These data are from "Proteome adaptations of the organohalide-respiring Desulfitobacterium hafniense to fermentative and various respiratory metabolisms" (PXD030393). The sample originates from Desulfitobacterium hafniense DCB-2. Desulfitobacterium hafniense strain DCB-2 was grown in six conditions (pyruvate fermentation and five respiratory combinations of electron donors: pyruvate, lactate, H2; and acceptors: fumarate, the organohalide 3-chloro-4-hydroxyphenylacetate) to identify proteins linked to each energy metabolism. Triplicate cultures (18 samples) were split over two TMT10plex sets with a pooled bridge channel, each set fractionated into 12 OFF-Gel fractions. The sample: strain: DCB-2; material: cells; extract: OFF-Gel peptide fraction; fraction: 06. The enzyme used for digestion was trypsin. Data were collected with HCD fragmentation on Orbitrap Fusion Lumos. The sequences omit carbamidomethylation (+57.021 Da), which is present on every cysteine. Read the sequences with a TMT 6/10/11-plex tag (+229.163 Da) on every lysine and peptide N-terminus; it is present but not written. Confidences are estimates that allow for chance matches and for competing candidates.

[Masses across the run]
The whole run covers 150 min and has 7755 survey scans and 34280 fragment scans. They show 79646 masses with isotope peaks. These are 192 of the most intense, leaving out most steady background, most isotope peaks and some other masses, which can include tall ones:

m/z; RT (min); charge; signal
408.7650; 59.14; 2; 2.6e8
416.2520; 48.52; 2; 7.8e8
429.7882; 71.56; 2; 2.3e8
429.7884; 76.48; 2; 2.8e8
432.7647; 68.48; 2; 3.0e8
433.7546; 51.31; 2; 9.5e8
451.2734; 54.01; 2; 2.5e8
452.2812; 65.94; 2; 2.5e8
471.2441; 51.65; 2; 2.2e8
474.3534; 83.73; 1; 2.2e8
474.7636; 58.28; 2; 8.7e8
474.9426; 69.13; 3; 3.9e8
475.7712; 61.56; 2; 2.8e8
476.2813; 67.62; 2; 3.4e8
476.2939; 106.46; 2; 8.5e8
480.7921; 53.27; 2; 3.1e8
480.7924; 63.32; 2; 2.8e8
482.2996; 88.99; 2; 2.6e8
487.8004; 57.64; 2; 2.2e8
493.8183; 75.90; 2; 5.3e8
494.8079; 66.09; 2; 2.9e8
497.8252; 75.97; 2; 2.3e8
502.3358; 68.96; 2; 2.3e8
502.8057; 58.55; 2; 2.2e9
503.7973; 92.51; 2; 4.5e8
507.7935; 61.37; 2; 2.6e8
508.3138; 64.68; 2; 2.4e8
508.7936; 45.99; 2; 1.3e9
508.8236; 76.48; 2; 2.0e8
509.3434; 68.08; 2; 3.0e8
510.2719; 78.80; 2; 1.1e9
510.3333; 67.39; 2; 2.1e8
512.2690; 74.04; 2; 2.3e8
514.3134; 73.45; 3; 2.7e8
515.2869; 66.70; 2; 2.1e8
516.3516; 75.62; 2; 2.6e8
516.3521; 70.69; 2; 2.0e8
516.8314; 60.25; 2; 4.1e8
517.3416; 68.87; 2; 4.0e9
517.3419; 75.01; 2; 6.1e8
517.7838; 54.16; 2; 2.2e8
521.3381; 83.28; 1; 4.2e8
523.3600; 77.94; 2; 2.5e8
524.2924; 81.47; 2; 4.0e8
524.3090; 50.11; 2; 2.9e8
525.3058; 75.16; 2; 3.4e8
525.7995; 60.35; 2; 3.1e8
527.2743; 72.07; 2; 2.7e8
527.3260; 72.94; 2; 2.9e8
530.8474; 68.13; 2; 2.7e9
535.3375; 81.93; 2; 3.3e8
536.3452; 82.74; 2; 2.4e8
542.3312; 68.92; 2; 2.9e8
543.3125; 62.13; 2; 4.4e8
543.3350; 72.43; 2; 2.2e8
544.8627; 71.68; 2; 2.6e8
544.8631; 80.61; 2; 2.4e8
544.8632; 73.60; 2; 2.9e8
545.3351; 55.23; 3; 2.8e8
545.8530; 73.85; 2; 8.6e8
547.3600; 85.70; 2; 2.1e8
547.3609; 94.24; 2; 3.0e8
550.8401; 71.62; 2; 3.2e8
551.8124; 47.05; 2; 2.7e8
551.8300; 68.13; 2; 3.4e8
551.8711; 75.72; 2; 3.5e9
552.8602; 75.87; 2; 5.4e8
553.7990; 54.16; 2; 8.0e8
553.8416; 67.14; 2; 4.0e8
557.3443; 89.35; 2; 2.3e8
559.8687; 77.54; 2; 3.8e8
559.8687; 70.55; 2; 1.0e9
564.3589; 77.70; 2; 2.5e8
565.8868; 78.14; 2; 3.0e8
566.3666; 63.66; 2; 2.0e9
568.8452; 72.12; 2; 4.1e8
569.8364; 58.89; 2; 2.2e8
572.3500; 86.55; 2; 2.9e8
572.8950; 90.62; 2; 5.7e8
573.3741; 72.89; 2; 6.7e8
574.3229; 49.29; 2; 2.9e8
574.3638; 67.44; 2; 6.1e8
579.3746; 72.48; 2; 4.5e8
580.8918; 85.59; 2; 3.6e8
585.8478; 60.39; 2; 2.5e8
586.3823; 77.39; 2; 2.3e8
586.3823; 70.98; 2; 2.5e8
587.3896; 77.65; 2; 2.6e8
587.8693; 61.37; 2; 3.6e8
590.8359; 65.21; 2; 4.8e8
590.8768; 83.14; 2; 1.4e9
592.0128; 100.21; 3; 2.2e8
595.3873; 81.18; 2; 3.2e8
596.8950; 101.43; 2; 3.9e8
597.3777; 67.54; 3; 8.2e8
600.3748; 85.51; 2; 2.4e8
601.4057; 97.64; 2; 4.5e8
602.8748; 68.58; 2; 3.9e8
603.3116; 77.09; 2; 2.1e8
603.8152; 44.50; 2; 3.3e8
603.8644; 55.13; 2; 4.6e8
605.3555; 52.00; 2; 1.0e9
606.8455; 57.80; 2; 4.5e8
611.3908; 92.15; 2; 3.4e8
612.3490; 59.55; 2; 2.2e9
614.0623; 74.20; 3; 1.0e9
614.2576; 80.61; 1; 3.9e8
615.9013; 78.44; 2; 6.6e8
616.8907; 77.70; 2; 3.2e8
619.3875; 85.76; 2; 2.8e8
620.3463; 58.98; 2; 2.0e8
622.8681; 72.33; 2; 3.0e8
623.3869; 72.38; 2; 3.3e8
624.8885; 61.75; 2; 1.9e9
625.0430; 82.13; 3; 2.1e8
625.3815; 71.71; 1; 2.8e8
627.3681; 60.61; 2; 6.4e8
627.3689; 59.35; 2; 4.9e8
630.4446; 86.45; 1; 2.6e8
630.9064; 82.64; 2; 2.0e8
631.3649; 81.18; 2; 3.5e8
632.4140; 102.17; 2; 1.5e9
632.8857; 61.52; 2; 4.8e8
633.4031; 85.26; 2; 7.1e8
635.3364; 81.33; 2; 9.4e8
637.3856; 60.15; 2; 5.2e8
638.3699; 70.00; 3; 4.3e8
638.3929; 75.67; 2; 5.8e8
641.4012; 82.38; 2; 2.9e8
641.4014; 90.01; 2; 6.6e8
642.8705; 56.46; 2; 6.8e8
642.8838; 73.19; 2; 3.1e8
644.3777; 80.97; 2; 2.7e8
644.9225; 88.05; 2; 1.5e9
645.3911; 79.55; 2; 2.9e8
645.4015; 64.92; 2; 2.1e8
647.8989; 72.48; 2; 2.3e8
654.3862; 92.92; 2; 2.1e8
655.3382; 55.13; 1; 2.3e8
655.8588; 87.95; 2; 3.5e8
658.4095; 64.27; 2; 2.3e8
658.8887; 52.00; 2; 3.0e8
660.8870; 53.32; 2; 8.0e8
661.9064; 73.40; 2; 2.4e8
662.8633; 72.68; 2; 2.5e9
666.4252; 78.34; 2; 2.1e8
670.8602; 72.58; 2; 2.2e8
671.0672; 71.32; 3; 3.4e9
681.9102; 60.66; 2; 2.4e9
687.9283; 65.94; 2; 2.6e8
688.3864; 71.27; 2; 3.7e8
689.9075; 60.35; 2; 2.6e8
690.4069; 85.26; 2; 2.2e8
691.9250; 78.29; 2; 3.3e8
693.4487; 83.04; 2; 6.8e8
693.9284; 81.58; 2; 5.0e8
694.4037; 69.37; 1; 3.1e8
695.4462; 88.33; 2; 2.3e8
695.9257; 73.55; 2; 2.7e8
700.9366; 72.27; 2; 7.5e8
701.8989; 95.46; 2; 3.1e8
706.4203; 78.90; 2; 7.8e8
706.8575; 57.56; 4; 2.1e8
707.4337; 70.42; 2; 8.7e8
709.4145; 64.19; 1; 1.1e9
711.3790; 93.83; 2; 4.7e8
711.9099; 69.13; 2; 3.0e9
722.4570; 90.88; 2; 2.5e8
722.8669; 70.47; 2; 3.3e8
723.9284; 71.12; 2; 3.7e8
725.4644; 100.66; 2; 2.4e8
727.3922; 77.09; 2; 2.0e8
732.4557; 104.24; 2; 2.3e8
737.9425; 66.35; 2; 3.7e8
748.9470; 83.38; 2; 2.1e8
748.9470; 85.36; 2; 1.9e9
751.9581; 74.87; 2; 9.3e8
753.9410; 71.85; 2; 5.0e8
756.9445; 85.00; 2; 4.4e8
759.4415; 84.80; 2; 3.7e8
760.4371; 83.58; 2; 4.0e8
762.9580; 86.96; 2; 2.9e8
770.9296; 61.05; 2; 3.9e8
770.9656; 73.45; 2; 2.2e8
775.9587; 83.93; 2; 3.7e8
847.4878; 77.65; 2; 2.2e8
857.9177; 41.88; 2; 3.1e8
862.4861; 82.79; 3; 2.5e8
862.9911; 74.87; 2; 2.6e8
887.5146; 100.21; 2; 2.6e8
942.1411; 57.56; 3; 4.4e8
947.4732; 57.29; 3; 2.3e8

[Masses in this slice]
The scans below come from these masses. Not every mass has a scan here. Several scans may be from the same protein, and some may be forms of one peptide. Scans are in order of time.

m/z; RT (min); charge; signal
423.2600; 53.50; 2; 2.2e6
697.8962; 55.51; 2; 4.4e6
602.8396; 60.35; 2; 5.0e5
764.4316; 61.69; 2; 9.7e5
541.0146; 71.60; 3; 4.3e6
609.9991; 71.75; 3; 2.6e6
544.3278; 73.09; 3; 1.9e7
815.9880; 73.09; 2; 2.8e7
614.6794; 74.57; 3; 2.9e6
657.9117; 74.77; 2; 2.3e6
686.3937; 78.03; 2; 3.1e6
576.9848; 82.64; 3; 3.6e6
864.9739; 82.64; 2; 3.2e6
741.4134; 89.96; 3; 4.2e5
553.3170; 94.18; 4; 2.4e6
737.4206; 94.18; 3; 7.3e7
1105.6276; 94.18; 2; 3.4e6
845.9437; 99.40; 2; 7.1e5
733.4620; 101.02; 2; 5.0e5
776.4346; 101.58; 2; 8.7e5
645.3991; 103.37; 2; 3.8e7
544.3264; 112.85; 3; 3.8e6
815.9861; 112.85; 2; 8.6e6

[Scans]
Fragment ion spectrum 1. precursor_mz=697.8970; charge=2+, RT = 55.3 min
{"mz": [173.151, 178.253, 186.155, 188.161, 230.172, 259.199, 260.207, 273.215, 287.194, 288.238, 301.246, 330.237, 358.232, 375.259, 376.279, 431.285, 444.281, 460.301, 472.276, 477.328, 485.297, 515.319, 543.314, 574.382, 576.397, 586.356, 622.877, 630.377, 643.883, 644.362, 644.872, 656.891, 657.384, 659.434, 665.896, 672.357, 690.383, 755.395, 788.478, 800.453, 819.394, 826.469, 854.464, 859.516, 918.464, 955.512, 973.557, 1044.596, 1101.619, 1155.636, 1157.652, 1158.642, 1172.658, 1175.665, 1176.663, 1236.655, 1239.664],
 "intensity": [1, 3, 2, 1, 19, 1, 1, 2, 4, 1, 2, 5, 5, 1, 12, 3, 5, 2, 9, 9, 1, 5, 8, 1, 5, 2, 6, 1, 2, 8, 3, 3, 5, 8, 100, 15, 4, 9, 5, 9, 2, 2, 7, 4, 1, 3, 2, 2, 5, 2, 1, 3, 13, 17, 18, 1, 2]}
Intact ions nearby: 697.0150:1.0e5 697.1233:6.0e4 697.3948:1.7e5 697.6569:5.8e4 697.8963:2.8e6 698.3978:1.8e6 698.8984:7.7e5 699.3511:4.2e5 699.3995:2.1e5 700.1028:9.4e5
Call: GANAEM[+15.9949]VTK (99%)
Assignments:
  230.172 cleaved tag
  259.199 a1
  287.194 b1
  330.237 a2
  358.232 b2
  376.279 y1
  444.281 a3
  460.301 y2-17
  472.276 b3
  477.328 y2
  515.319 a4
  543.314 b4
  576.397 y3
  644.362 a5
  659.434 y4-64
  665.896 precursor-64^2+
  672.357 b5
  755.395 b6-64
  788.478 y5-64
  819.394 b6
  854.464 b7-64
  859.516 y6-64
  918.464 b7
  955.512 b8-64
  973.557 y7-64
  1044.596 y8-64

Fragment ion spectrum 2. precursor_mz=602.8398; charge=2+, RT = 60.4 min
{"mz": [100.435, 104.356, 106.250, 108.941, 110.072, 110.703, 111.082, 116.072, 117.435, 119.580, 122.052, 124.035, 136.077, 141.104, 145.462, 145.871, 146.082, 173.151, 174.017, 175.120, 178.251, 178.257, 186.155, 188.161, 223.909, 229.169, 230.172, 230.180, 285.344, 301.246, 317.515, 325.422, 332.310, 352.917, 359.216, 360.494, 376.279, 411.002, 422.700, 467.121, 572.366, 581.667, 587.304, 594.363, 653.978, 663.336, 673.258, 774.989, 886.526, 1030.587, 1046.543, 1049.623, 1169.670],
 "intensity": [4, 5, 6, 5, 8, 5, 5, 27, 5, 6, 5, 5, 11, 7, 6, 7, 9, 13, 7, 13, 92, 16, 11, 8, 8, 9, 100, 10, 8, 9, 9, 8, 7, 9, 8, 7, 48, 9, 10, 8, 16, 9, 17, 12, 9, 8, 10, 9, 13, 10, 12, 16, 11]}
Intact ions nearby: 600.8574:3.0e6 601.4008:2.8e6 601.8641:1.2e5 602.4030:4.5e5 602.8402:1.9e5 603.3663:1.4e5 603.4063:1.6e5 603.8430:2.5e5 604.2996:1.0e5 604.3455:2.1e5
Call: unidentified

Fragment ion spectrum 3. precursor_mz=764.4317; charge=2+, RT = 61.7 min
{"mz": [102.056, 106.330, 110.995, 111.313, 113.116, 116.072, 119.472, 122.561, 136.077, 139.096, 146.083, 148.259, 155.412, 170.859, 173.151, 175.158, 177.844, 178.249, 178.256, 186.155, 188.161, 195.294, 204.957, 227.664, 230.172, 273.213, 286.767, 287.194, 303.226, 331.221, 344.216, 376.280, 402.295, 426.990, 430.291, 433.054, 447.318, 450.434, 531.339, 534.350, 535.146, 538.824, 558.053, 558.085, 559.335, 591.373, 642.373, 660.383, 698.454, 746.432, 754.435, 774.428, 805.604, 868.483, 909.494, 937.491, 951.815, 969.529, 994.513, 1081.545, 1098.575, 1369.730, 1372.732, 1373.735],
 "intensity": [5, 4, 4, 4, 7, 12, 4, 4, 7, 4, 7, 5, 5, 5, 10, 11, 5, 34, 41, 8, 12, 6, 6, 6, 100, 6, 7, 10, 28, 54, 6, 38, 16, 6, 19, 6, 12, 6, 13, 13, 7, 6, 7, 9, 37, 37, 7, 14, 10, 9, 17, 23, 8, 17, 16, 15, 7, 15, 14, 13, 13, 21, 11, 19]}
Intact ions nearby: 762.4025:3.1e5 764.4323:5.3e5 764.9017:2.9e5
Call: TVETNYGSAK (99%)
Assignments:
  102.056 immonium E
  136.077 immonium Y
  230.172 cleaved tag
  303.226 a1
  331.221 b1
  376.280 y1
  402.295 a2
  430.291 b2
  447.318 y2
  531.339 a3
  534.350 y3
  559.335 b3
  591.373 y4
  642.373 b4-18
  660.383 b4
  746.432 a5
  754.435 y5
  774.428 b5
  868.483 y6
  909.494 a6
  937.491 b6
  969.529 y7
  994.513 b7
  1081.545 b8
  1098.575 y8

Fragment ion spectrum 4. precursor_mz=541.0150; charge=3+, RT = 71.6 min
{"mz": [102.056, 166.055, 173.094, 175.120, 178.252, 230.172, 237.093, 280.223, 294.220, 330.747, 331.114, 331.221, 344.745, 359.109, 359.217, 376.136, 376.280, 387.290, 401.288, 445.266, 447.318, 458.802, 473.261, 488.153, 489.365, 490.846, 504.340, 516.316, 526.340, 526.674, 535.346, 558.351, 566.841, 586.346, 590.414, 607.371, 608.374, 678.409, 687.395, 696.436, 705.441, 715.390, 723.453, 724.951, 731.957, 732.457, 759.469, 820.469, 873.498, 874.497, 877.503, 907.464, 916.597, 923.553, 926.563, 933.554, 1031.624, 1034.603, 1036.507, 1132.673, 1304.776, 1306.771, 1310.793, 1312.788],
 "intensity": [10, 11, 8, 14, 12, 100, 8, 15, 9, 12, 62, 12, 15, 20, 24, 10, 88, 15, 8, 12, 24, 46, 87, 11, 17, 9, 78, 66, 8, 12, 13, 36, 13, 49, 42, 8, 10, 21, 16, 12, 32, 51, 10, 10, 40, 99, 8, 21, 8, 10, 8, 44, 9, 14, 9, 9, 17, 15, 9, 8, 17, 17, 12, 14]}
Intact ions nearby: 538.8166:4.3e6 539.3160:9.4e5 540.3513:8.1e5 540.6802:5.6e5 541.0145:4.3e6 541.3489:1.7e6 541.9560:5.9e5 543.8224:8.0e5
Call: KTLDDTLK (99%)
Assignments:
  230.172 cleaved tag
  294.220 b1^2+
  344.745 b2^2+
  376.280 y1
  401.288 b3^2+
  458.802 b4^2+
  489.365 y2
  516.316 b5^2+
  566.841 b6^2+
  590.414 y3
  705.441 y4
  820.469 y5
  916.597 b4
  933.554 y6
  1031.624 b5
  1034.603 y7
  1132.673 b6

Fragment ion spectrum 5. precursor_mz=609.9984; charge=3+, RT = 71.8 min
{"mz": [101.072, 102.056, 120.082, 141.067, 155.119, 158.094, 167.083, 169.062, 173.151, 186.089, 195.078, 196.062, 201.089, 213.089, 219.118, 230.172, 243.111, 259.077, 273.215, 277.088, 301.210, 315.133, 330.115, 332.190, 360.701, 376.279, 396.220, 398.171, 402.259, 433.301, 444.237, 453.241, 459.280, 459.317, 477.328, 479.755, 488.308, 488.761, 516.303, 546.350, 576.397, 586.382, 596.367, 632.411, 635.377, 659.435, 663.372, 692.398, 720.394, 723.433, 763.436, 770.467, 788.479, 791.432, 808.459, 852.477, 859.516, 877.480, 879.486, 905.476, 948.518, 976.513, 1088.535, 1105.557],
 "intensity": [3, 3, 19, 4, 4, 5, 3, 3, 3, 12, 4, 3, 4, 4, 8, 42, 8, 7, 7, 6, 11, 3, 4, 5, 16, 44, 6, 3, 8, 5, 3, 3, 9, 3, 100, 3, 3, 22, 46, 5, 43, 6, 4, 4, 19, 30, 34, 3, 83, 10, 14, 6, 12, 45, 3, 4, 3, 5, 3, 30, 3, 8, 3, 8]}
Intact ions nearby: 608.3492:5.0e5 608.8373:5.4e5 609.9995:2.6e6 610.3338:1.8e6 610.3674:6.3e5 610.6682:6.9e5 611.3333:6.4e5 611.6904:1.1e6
Compared with scan 1, the neutral mass is about 433.19 Da heavier. The peaks in common include scan 1's y1, y2 and y3. Moved by the same mass: scan 1's b1 to 720.394 (b6 here), b2 to 791.432 (b7 here), b3 to 905.476 (b8 here), b4 to 976.513 (b9 here), b5 to 1105.557 (b10 here).
Call: ATGGFGANAEM[+15.9949]VTK (99%)
Assignments:
  102.056 immonium E
  120.082 immonium F
  158.094 int AN-28
  186.089 int AN
  201.089 int AE
  230.172 cleaved tag
  243.111 int GAN
  259.077 int EM[+15.9949]-18
  273.215 a1
  277.088 int EM[+15.9949]
  301.210 b1
  315.133 int NAE
  376.279 y1
  402.259 b2
  459.280 b3
  459.317 y2-18
  477.328 y2
  488.308 a4
  516.303 b4
  576.397 y3
  635.377 a5
  659.435 y4-64
  663.372 b5
  692.398 a6
  720.394 b6
  723.433 y4
  763.436 a7
  788.479 y5-64
  791.432 b7
  852.477 y5
  859.516 y6-64
  877.480 a8
  905.476 b8
  948.518 a9
  976.513 b9
  1088.535 b10-17
  1105.557 b10

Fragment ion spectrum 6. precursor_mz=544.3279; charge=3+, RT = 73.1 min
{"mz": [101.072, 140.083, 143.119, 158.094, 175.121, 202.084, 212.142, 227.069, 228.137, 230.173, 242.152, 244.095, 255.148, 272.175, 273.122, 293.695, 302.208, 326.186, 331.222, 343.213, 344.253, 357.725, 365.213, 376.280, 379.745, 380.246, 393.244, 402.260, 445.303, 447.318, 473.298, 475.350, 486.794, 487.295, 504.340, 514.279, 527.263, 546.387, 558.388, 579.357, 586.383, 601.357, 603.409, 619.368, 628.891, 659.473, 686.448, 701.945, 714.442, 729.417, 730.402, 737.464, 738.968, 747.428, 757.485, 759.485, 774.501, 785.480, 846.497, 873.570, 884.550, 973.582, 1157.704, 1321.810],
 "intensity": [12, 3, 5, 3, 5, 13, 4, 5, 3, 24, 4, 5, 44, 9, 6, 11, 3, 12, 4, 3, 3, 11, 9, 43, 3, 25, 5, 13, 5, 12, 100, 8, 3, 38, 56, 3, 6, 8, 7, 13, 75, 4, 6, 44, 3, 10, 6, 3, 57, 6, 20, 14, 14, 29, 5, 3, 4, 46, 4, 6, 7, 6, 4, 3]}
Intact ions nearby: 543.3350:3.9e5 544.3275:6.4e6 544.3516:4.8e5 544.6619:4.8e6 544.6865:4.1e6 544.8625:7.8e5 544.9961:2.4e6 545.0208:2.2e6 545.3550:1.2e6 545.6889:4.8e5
Call: TAAIQAVQDGAK (99%)
Assignments:
  101.072 immonium Q
  228.137 int VQ
  230.173 cleaved tag
  242.152 int IQ
  244.095 int QD
  331.222 b1
  365.213 y5-18^2+
  376.280 y1
  402.260 b2
  445.303 a3
  447.318 y2
  473.298 b3
  504.340 y3
  558.388 a4
  586.383 b4
  601.357 y4-18
  619.368 y4
  686.448 a5
  714.442 b5
  729.417 y5-18
  730.402 y5-17
  747.428 y5
  757.485 a6
  785.480 b6
  846.497 y6
  884.550 b7

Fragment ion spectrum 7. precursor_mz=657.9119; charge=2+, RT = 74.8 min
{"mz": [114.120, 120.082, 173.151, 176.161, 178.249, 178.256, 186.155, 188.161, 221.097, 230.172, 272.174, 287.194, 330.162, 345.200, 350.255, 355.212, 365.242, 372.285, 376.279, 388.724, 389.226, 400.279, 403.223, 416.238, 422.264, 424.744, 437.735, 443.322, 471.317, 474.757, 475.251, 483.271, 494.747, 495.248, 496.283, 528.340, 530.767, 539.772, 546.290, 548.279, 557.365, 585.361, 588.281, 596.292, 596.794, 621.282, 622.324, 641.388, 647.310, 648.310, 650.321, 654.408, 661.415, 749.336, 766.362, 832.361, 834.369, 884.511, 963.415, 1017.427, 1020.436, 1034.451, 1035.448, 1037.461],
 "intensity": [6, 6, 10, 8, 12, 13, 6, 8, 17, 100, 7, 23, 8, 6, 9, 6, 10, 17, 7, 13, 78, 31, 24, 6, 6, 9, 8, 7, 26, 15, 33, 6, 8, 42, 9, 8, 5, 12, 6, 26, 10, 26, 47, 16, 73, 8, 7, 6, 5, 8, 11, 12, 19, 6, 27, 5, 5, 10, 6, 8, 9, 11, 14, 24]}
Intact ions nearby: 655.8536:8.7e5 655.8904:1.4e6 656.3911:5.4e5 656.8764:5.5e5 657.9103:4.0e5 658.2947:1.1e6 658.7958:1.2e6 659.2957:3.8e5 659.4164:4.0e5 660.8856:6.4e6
Call: unidentified

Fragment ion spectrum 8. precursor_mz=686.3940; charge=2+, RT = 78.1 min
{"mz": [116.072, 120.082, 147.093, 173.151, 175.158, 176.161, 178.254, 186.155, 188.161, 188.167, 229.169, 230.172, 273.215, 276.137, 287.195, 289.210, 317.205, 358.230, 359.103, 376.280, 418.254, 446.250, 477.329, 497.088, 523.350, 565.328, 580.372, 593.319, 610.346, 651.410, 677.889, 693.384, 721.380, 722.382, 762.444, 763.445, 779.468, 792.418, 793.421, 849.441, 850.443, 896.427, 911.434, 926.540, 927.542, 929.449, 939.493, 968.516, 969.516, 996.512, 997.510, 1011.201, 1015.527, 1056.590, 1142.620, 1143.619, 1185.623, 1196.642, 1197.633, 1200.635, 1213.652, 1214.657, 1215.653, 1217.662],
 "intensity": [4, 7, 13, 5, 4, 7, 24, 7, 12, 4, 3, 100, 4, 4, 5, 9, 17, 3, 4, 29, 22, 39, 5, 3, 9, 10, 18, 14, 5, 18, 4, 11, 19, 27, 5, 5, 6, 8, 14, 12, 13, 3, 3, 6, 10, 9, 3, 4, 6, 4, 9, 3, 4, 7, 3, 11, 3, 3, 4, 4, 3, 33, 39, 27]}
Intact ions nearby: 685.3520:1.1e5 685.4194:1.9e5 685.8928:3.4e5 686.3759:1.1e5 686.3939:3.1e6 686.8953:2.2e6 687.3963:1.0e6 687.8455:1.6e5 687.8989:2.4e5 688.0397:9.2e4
Call: SEFQAGFK (99%)
Assignments:
  120.082 immonium F
  230.172 cleaved tag
  276.137 int AGF
  289.210 a1
  317.205 b1
  376.280 y1
  418.254 a2
  446.250 b2
  523.350 y2
  565.328 a3
  580.372 y3
  593.319 b3
  651.410 y4
  693.384 a4
  721.380 b4
  762.444 y5-17
  779.468 y5
  792.418 b5
  849.441 b6
  850.443 b6 isotope
  926.540 y6
  968.516 a7
  996.512 b7

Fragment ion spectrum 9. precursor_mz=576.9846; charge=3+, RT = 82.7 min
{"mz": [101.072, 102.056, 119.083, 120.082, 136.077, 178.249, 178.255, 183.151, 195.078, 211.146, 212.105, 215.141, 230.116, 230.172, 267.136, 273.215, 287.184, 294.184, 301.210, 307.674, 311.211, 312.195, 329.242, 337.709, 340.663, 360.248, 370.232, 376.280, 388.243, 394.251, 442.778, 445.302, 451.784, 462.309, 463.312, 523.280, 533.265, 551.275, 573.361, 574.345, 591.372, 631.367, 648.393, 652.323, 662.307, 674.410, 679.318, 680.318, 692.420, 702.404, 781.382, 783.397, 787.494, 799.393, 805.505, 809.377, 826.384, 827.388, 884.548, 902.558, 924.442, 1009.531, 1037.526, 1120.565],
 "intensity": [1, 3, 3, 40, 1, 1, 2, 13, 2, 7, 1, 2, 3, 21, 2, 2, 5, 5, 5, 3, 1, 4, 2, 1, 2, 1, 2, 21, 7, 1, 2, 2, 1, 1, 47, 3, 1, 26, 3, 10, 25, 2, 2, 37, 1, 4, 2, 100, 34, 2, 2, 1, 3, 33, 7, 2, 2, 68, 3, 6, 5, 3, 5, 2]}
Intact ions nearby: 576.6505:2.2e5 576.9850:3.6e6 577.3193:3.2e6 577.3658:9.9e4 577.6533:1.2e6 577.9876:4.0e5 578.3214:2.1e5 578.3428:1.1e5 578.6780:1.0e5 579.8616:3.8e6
Call: ASM[+31.9898]EFPLTQSK (90%)
Assignments:
  101.072 immonium Q
  102.056 immonium E
  120.082 immonium F
  183.151 int PL-28
  211.146 int PL
  212.105 int TQ-18
  215.141 int LT
  230.116 int TQ
  230.172 cleaved tag
  273.215 a1
  287.184 y3-18^2+
  294.184 int PLT-18
  301.210 b1
  312.195 int PLT
  337.709 y4-18^2+
  360.248 a2
  370.232 b2-18
  376.280 y1
  388.243 b2
  394.251 y5-18^2+
  442.778 y6-18^2+
  445.302 y2-18
  451.784 y6^2+
  463.312 y2
  523.280 a3
  533.265 b3-18
  551.275 b3
  573.361 y3-18
  574.345 y3-17
  591.372 y3
  652.323 a4
  662.307 b4-18
  674.410 y4-18
  680.318 b4
  692.420 y4
  787.494 y5-18
  799.393 a5
  805.505 y5
  809.377 b5-18
  827.388 b5
  884.548 y6-18
  902.558 y6
  924.442 b6
  1009.531 a7
  1037.526 b7
  1120.565 b8-18

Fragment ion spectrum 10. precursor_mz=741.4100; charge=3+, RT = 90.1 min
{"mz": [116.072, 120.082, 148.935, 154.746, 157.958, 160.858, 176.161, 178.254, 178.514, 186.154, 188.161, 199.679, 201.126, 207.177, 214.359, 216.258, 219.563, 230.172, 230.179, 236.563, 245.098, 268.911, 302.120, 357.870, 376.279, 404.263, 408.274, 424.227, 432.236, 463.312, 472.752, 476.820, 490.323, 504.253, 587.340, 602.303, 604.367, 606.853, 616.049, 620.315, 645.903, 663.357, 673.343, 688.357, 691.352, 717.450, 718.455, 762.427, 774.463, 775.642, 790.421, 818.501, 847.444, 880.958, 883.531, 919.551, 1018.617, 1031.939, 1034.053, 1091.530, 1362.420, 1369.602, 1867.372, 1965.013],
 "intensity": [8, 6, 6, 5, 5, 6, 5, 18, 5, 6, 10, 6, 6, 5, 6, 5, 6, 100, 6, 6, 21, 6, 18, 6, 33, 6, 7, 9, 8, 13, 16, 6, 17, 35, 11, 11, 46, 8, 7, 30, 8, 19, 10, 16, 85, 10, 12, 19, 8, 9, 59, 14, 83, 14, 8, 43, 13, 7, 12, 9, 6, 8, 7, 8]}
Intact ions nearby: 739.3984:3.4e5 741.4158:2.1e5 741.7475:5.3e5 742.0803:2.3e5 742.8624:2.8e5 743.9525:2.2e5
Call: SDTSAVGPM[+15.9949]LVTTLNNK (90%)
Assignments:
  201.126 int VT
  230.172 cleaved tag
  245.098 int PM[+15.9949]
  302.120 int GPM[+15.9949]
  376.279 y1
  432.236 b2
  490.323 y2
  587.340 y3-17
  602.303 b4-18
  604.367 y3
  620.315 b4
  663.357 a5
  673.343 b5-18
  691.352 b5
  717.450 y4
  762.427 a6
  790.421 b6
  818.501 y5
  847.444 b7
  919.551 y6
  1018.617 y7
  1091.530 b9

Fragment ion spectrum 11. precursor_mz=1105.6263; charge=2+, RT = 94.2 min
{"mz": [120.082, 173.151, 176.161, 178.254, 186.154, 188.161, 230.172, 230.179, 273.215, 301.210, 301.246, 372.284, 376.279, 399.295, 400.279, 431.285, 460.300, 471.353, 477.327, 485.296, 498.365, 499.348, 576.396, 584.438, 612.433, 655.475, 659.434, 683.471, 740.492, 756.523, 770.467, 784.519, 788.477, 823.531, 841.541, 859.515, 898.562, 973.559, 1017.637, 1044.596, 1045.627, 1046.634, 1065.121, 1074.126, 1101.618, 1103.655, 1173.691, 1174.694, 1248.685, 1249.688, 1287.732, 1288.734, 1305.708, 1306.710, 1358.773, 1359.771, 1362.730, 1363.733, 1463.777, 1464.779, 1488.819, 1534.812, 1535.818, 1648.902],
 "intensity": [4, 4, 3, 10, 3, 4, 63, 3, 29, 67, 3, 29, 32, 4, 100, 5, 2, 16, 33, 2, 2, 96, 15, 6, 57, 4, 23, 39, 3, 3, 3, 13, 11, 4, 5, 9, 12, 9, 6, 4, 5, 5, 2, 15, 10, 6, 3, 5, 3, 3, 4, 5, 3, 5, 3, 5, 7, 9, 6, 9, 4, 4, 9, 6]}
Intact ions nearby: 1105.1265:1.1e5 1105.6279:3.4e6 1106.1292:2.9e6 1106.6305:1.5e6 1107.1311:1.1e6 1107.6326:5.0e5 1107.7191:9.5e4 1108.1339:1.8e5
Against scan 5, the neutral mass is about 382.26 Da heavier. Shared peaks include that scan's b1, y1, y2 and y3. Moved by the same mass: that scan's b2 to 784.519 (b6 here), b3 to 841.541 (b7 here), b4 to 898.562 (b8 here), b5 to 1045.627 (b9 here), b7 to 1173.691 (b11 here).
Call: AVVLATGGFGANAEM[+15.9949]VTK (99%)
Assignments:
  120.082 immonium F
  230.172 cleaved tag
  273.215 a1
  301.210 b1
  372.284 a2
  376.279 y1
  400.279 b2
  460.300 y2-17
  471.353 a3
  477.327 y2
  499.348 b3
  576.396 y3
  584.438 a4
  612.433 b4
  655.475 a5
  659.434 y4-64
  683.471 b5
  756.523 a6
  784.519 b6
  788.477 y5-64
  823.531 b7-18
  841.541 b7
  859.515 y6-64
  898.562 b8
  973.559 y7-64
  1017.637 a9
  1044.596 y8-64
  1045.627 b9
  1046.634 b9 isotope
  1101.618 y9-64
  1173.691 b11
  1248.685 y10-64
  1249.688 y10-64 isotope
  1287.732 b12
  1288.734 b12 isotope
  1305.708 y11-64
  1358.773 b13
  1359.771 b13 isotope
  1362.730 y12-64
  1363.733 y12-64 isotope
  1463.777 y13-64
  1464.779 y13-64 isotope
  1534.812 y14-64

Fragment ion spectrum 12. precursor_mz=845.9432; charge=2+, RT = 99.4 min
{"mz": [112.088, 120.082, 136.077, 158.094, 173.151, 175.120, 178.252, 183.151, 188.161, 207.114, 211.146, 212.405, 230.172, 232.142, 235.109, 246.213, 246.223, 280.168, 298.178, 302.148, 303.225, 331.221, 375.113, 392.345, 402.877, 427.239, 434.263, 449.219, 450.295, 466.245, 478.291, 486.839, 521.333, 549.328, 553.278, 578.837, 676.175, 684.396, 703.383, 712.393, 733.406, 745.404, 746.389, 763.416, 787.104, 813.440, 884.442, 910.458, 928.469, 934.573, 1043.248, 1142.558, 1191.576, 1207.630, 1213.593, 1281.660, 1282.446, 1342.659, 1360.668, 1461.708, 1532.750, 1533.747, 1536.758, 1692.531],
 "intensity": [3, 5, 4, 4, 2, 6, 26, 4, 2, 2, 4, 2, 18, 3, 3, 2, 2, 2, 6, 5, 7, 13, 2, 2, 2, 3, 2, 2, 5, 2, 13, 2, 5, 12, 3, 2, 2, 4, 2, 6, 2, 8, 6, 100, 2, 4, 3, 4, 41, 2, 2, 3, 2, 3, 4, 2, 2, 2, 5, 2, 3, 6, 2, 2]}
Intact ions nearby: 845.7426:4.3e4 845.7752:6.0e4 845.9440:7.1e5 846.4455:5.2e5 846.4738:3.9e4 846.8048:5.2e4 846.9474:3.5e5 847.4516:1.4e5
Call: TFAYTDPLSFSGR (99%)
Assignments:
  112.088 immonium R-17
  120.082 immonium F
  136.077 immonium Y
  158.094 y1-17
  175.120 y1
  183.151 int PL-28
  207.114 int AY-28
  211.146 int PL
  230.172 cleaved tag
  232.142 y2
  235.109 int AY
  280.168 int PLS-18
  298.178 int PLS
  302.148 y3-17
  303.225 a1
  331.221 b1
  449.219 y4-17
  450.295 a2
  466.245 y4
  478.291 b2
  521.333 a3
  549.328 b3
  553.278 y5
  684.396 a4
  712.393 b4
  745.404 y7-18
  746.389 y7-17
  763.416 y7
  813.440 b5
  910.458 b6-18
  928.469 b6
  1142.558 y10
  1207.630 b9-18
  1213.593 y11
  1342.659 y12-18
  1360.668 y12

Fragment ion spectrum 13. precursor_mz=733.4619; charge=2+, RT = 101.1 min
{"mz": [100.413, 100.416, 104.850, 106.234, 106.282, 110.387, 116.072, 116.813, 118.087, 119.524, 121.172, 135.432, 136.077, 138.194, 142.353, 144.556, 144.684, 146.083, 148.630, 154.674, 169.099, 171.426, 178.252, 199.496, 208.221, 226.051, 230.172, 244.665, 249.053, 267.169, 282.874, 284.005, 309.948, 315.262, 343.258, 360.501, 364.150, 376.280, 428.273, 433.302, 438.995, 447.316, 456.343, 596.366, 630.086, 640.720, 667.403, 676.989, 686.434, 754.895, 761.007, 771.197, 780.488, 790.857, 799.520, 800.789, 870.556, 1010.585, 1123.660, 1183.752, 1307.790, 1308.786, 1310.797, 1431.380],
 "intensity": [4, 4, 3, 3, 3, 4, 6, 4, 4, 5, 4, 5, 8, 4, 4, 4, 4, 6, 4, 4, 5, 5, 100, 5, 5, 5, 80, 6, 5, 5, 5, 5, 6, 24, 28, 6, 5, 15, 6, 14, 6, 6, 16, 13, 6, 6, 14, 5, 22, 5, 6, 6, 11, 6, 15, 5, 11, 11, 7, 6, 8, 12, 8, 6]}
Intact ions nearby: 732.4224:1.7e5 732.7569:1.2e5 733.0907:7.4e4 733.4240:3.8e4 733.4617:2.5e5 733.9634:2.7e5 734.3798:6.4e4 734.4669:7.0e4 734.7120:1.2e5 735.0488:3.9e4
Call: ILTEIAYGK (99%)
Assignments:
  136.077 immonium Y
  230.172 cleaved tag
  315.262 a1
  343.258 b1
  376.280 y1
  433.302 y2
  456.343 b2
  596.366 y3
  667.403 y4
  686.434 b4
  780.488 y5
  799.520 b5
  870.556 b6
  1010.585 y7
  1123.660 y8

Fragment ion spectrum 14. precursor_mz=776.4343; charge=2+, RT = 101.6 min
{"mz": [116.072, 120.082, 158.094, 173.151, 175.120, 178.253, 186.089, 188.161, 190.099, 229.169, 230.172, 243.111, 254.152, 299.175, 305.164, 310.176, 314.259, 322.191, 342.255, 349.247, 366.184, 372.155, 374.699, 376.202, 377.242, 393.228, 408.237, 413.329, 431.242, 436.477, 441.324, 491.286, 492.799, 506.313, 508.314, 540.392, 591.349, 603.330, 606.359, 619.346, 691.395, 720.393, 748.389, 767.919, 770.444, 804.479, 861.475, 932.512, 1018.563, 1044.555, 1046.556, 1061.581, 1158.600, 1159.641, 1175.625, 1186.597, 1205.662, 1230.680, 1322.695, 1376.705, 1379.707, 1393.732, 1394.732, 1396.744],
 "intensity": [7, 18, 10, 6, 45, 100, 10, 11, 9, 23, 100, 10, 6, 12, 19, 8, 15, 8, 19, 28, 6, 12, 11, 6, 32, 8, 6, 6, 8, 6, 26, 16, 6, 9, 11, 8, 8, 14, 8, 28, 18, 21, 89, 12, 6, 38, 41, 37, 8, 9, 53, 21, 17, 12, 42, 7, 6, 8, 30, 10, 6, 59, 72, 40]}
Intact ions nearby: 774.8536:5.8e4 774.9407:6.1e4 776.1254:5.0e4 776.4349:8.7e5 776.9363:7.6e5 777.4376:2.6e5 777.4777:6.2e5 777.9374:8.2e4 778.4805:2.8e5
Call: FNQEIANLAFR (99%)
Assignments:
  120.082 immonium F
  158.094 y1-17
  175.120 y1
  186.089 int AN
  230.172 cleaved tag
  243.111 int NQ
  299.175 int IAN
  305.164 y2-17
  322.191 y2
  349.247 a1
  372.155 int NQE
  376.202 y3-17
  377.242 b1
  393.228 y3
  491.286 b2
  506.313 y4
  591.349 a3
  603.330 y5-17
  619.346 b3
  691.395 y6
  720.393 a4
  748.389 b4
  767.919 precursor-17^2+
  804.479 y7
  861.475 b5
  932.512 b6
  1018.563 a7
  1044.555 y9-17
  1046.556 b7
  1061.581 y9
  1158.600 y10-17
  1159.641 b8
  1175.625 y10
  1230.680 b9

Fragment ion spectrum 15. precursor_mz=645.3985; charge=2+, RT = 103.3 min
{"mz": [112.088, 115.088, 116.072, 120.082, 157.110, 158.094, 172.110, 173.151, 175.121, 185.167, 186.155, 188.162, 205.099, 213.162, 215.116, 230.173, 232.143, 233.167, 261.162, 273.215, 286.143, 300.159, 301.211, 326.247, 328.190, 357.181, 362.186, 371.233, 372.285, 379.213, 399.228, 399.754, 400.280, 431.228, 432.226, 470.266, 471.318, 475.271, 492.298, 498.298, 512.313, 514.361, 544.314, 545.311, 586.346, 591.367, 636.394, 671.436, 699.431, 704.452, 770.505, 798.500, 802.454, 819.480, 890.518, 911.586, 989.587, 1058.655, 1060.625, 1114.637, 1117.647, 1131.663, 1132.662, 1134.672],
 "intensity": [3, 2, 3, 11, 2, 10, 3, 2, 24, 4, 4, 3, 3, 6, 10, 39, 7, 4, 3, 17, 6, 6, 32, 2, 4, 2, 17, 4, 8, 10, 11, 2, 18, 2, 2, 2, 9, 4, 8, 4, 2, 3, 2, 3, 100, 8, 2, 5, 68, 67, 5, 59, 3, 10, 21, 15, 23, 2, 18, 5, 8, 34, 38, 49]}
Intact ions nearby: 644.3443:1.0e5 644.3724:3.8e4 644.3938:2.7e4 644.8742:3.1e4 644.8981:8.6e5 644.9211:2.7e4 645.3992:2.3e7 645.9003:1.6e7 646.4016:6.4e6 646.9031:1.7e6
Call: AVADIVIFGR (99%)
Assignments:
  112.088 immonium R-17
  120.082 immonium F
  157.110 y1-18
  158.094 y1-17
  175.121 y1
  185.167 int IV-28
  205.099 int FG
  213.162 int IV
  215.116 y2-17
  230.173 cleaved tag
  232.143 y2
  233.167 int IF-28
  261.162 int IF
  273.215 a1
  286.143 int VAD
  300.159 int ADI
  301.211 b1
  326.247 int IVI
  328.190 int DIV
  362.186 y3-17
  372.285 a2
  379.213 y3
  399.228 int VADI
  400.280 b2
  471.318 b3
  475.271 y4-17
  492.298 y4
  586.346 b4
  591.367 y5
  636.394 precursor-18^2+
  671.436 a5
  699.431 b5
  704.452 y6
  770.505 a6
  798.500 b6
  802.454 y7-17
  819.480 y7
  890.518 y8
  911.586 b7
  989.587 y9
  1058.655 b8

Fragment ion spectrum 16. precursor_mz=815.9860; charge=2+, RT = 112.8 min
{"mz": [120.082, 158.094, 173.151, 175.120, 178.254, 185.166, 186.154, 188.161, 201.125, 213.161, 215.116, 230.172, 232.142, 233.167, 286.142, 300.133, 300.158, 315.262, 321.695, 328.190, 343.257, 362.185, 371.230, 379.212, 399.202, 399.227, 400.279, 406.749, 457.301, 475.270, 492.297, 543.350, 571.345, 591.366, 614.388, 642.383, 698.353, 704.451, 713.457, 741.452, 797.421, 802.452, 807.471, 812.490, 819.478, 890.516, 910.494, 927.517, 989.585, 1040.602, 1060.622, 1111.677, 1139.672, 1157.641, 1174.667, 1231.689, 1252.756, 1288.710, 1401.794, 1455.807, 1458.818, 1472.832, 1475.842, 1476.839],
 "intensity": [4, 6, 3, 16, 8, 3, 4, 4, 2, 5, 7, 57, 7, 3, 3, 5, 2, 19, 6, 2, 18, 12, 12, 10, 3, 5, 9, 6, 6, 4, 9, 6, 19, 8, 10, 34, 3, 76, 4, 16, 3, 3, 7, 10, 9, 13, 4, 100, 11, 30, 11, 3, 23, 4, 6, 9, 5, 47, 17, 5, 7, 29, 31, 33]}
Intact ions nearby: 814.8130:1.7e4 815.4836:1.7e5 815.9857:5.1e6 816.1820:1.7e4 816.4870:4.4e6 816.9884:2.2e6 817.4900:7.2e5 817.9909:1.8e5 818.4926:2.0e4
Compared with scan 15, the neutral mass is about 341.17 Da heavier. The peaks in common include scan 15's y2, y3, y4, y5, y6, y7, y8 and y9. Shifted by that mass: that scan's b1 to 642.383 (b5 here), b2 to 741.452 (b6 here), b3 to 812.490 (b7 here), b4 to 927.517 (b8 here), b5 to 1040.602 (b9 here).
Call: LGGNAVADIVIFGR (99%)
Assignments:
  120.082 immonium F
  158.094 y1-17
  175.120 y1
  185.166 int IV-28
  213.161 int IV
  215.116 y2-17
  230.172 cleaved tag
  232.142 y2
  286.142 int VAD
  300.133 int GGNA
  300.158 int ADI
  315.262 a1
  328.190 int DIV
  343.257 b1
  362.185 y3-17
  379.212 y3
  399.227 int VADI
  400.279 b2
  457.301 b3
  475.270 y4-17
  492.297 y4
  543.350 a4
  571.345 b4
  591.366 y5
  614.388 a5
  642.383 b5
  704.451 y6
  713.457 a6
  741.452 b6
  802.452 y7-17
  807.471 precursor-17^2+
  812.490 b7
  819.478 y7
  890.516 y8
  910.494 b8-17
  927.517 b8
  989.585 y9
  1040.602 b9
  1060.622 y10
  1111.677 a10
  1139.672 b10
  1157.641 y11-17
  1174.667 y11
  1231.689 y12
  1252.756 b11
  1288.710 y13

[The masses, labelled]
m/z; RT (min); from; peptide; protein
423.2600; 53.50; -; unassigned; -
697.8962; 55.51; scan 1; GANAEM[+15.9949]VTK; Urocanate reductase (B8FUP4)
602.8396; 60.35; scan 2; unassigned; -
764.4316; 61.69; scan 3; TVETNYGSAK; larC
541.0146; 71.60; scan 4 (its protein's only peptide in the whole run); KTLDDTLK; Sec-independent translocation protein mttA/Hcf106 (B8G2N0) (rests on one peptide)
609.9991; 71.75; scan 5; ATGGFGANAEM[+15.9949]VTK; Urocanate reductase (B8FUP4)
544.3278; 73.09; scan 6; TAAIQAVQDGAK; Urocanate reductase (B8FUP4)
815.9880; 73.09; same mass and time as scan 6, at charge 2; TAAIQAVQDGAK; Urocanate reductase (B8FUP4)
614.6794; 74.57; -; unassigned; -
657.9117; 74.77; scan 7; unassigned; -
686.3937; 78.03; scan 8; SEFQAGFK; DUF3800 domain-containing protein (B8FRC6)
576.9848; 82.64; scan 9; ASM[+31.9898]EFPLTQSK; Urocanate reductase (B8FUP4)
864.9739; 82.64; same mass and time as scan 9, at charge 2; ASM[+31.9898]EFPLTQSK; Urocanate reductase (B8FUP4)
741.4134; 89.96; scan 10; SDTSAVGPM[+15.9949]LVTTLNNK; Urocanate reductase (B8FUP4)
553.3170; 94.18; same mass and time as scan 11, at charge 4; AVVLATGGFGANAEM[+15.9949]VTK; Urocanate reductase (B8FUP4)
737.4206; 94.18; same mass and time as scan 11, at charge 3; AVVLATGGFGANAEM[+15.9949]VTK; Urocanate reductase (B8FUP4)
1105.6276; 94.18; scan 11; AVVLATGGFGANAEM[+15.9949]VTK; Urocanate reductase (B8FUP4)
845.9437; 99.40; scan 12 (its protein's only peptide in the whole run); TFAYTDPLSFSGR; Phosphonate ABC transporter, periplasmic phosphonate-binding protein (B8G174) (rests on one peptide)
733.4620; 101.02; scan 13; ILTEIAYGK; ATP-dependent DNA helicase RecG (B8FS62)
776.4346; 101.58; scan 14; FNQEIANLAFR; DUF3800 domain-containing protein (B8FRC6)
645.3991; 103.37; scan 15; AVADIVIFGR; Urocanate reductase (B8FUP4)
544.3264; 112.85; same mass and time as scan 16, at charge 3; LGGNAVADIVIFGR; Urocanate reductase (B8FUP4)
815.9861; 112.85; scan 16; LGGNAVADIVIFGR; Urocanate reductase (B8FUP4)

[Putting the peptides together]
- Scans 1, 5, 6, 9, 10, 11, 15 and 16: 8 peptides of Urocanate reductase (Dhaf_4309, B8FUP4). These scans cover residues 56-67, 165-181, 224-241, 399-409 and 461-474 of its 598 residues.
- Scans 8 and 14: 2 peptides of DUF3800 domain-containing protein (Dhaf_2004, B8FRC6). These scans cover residues 141-148 and 230-240 of its 382 residues.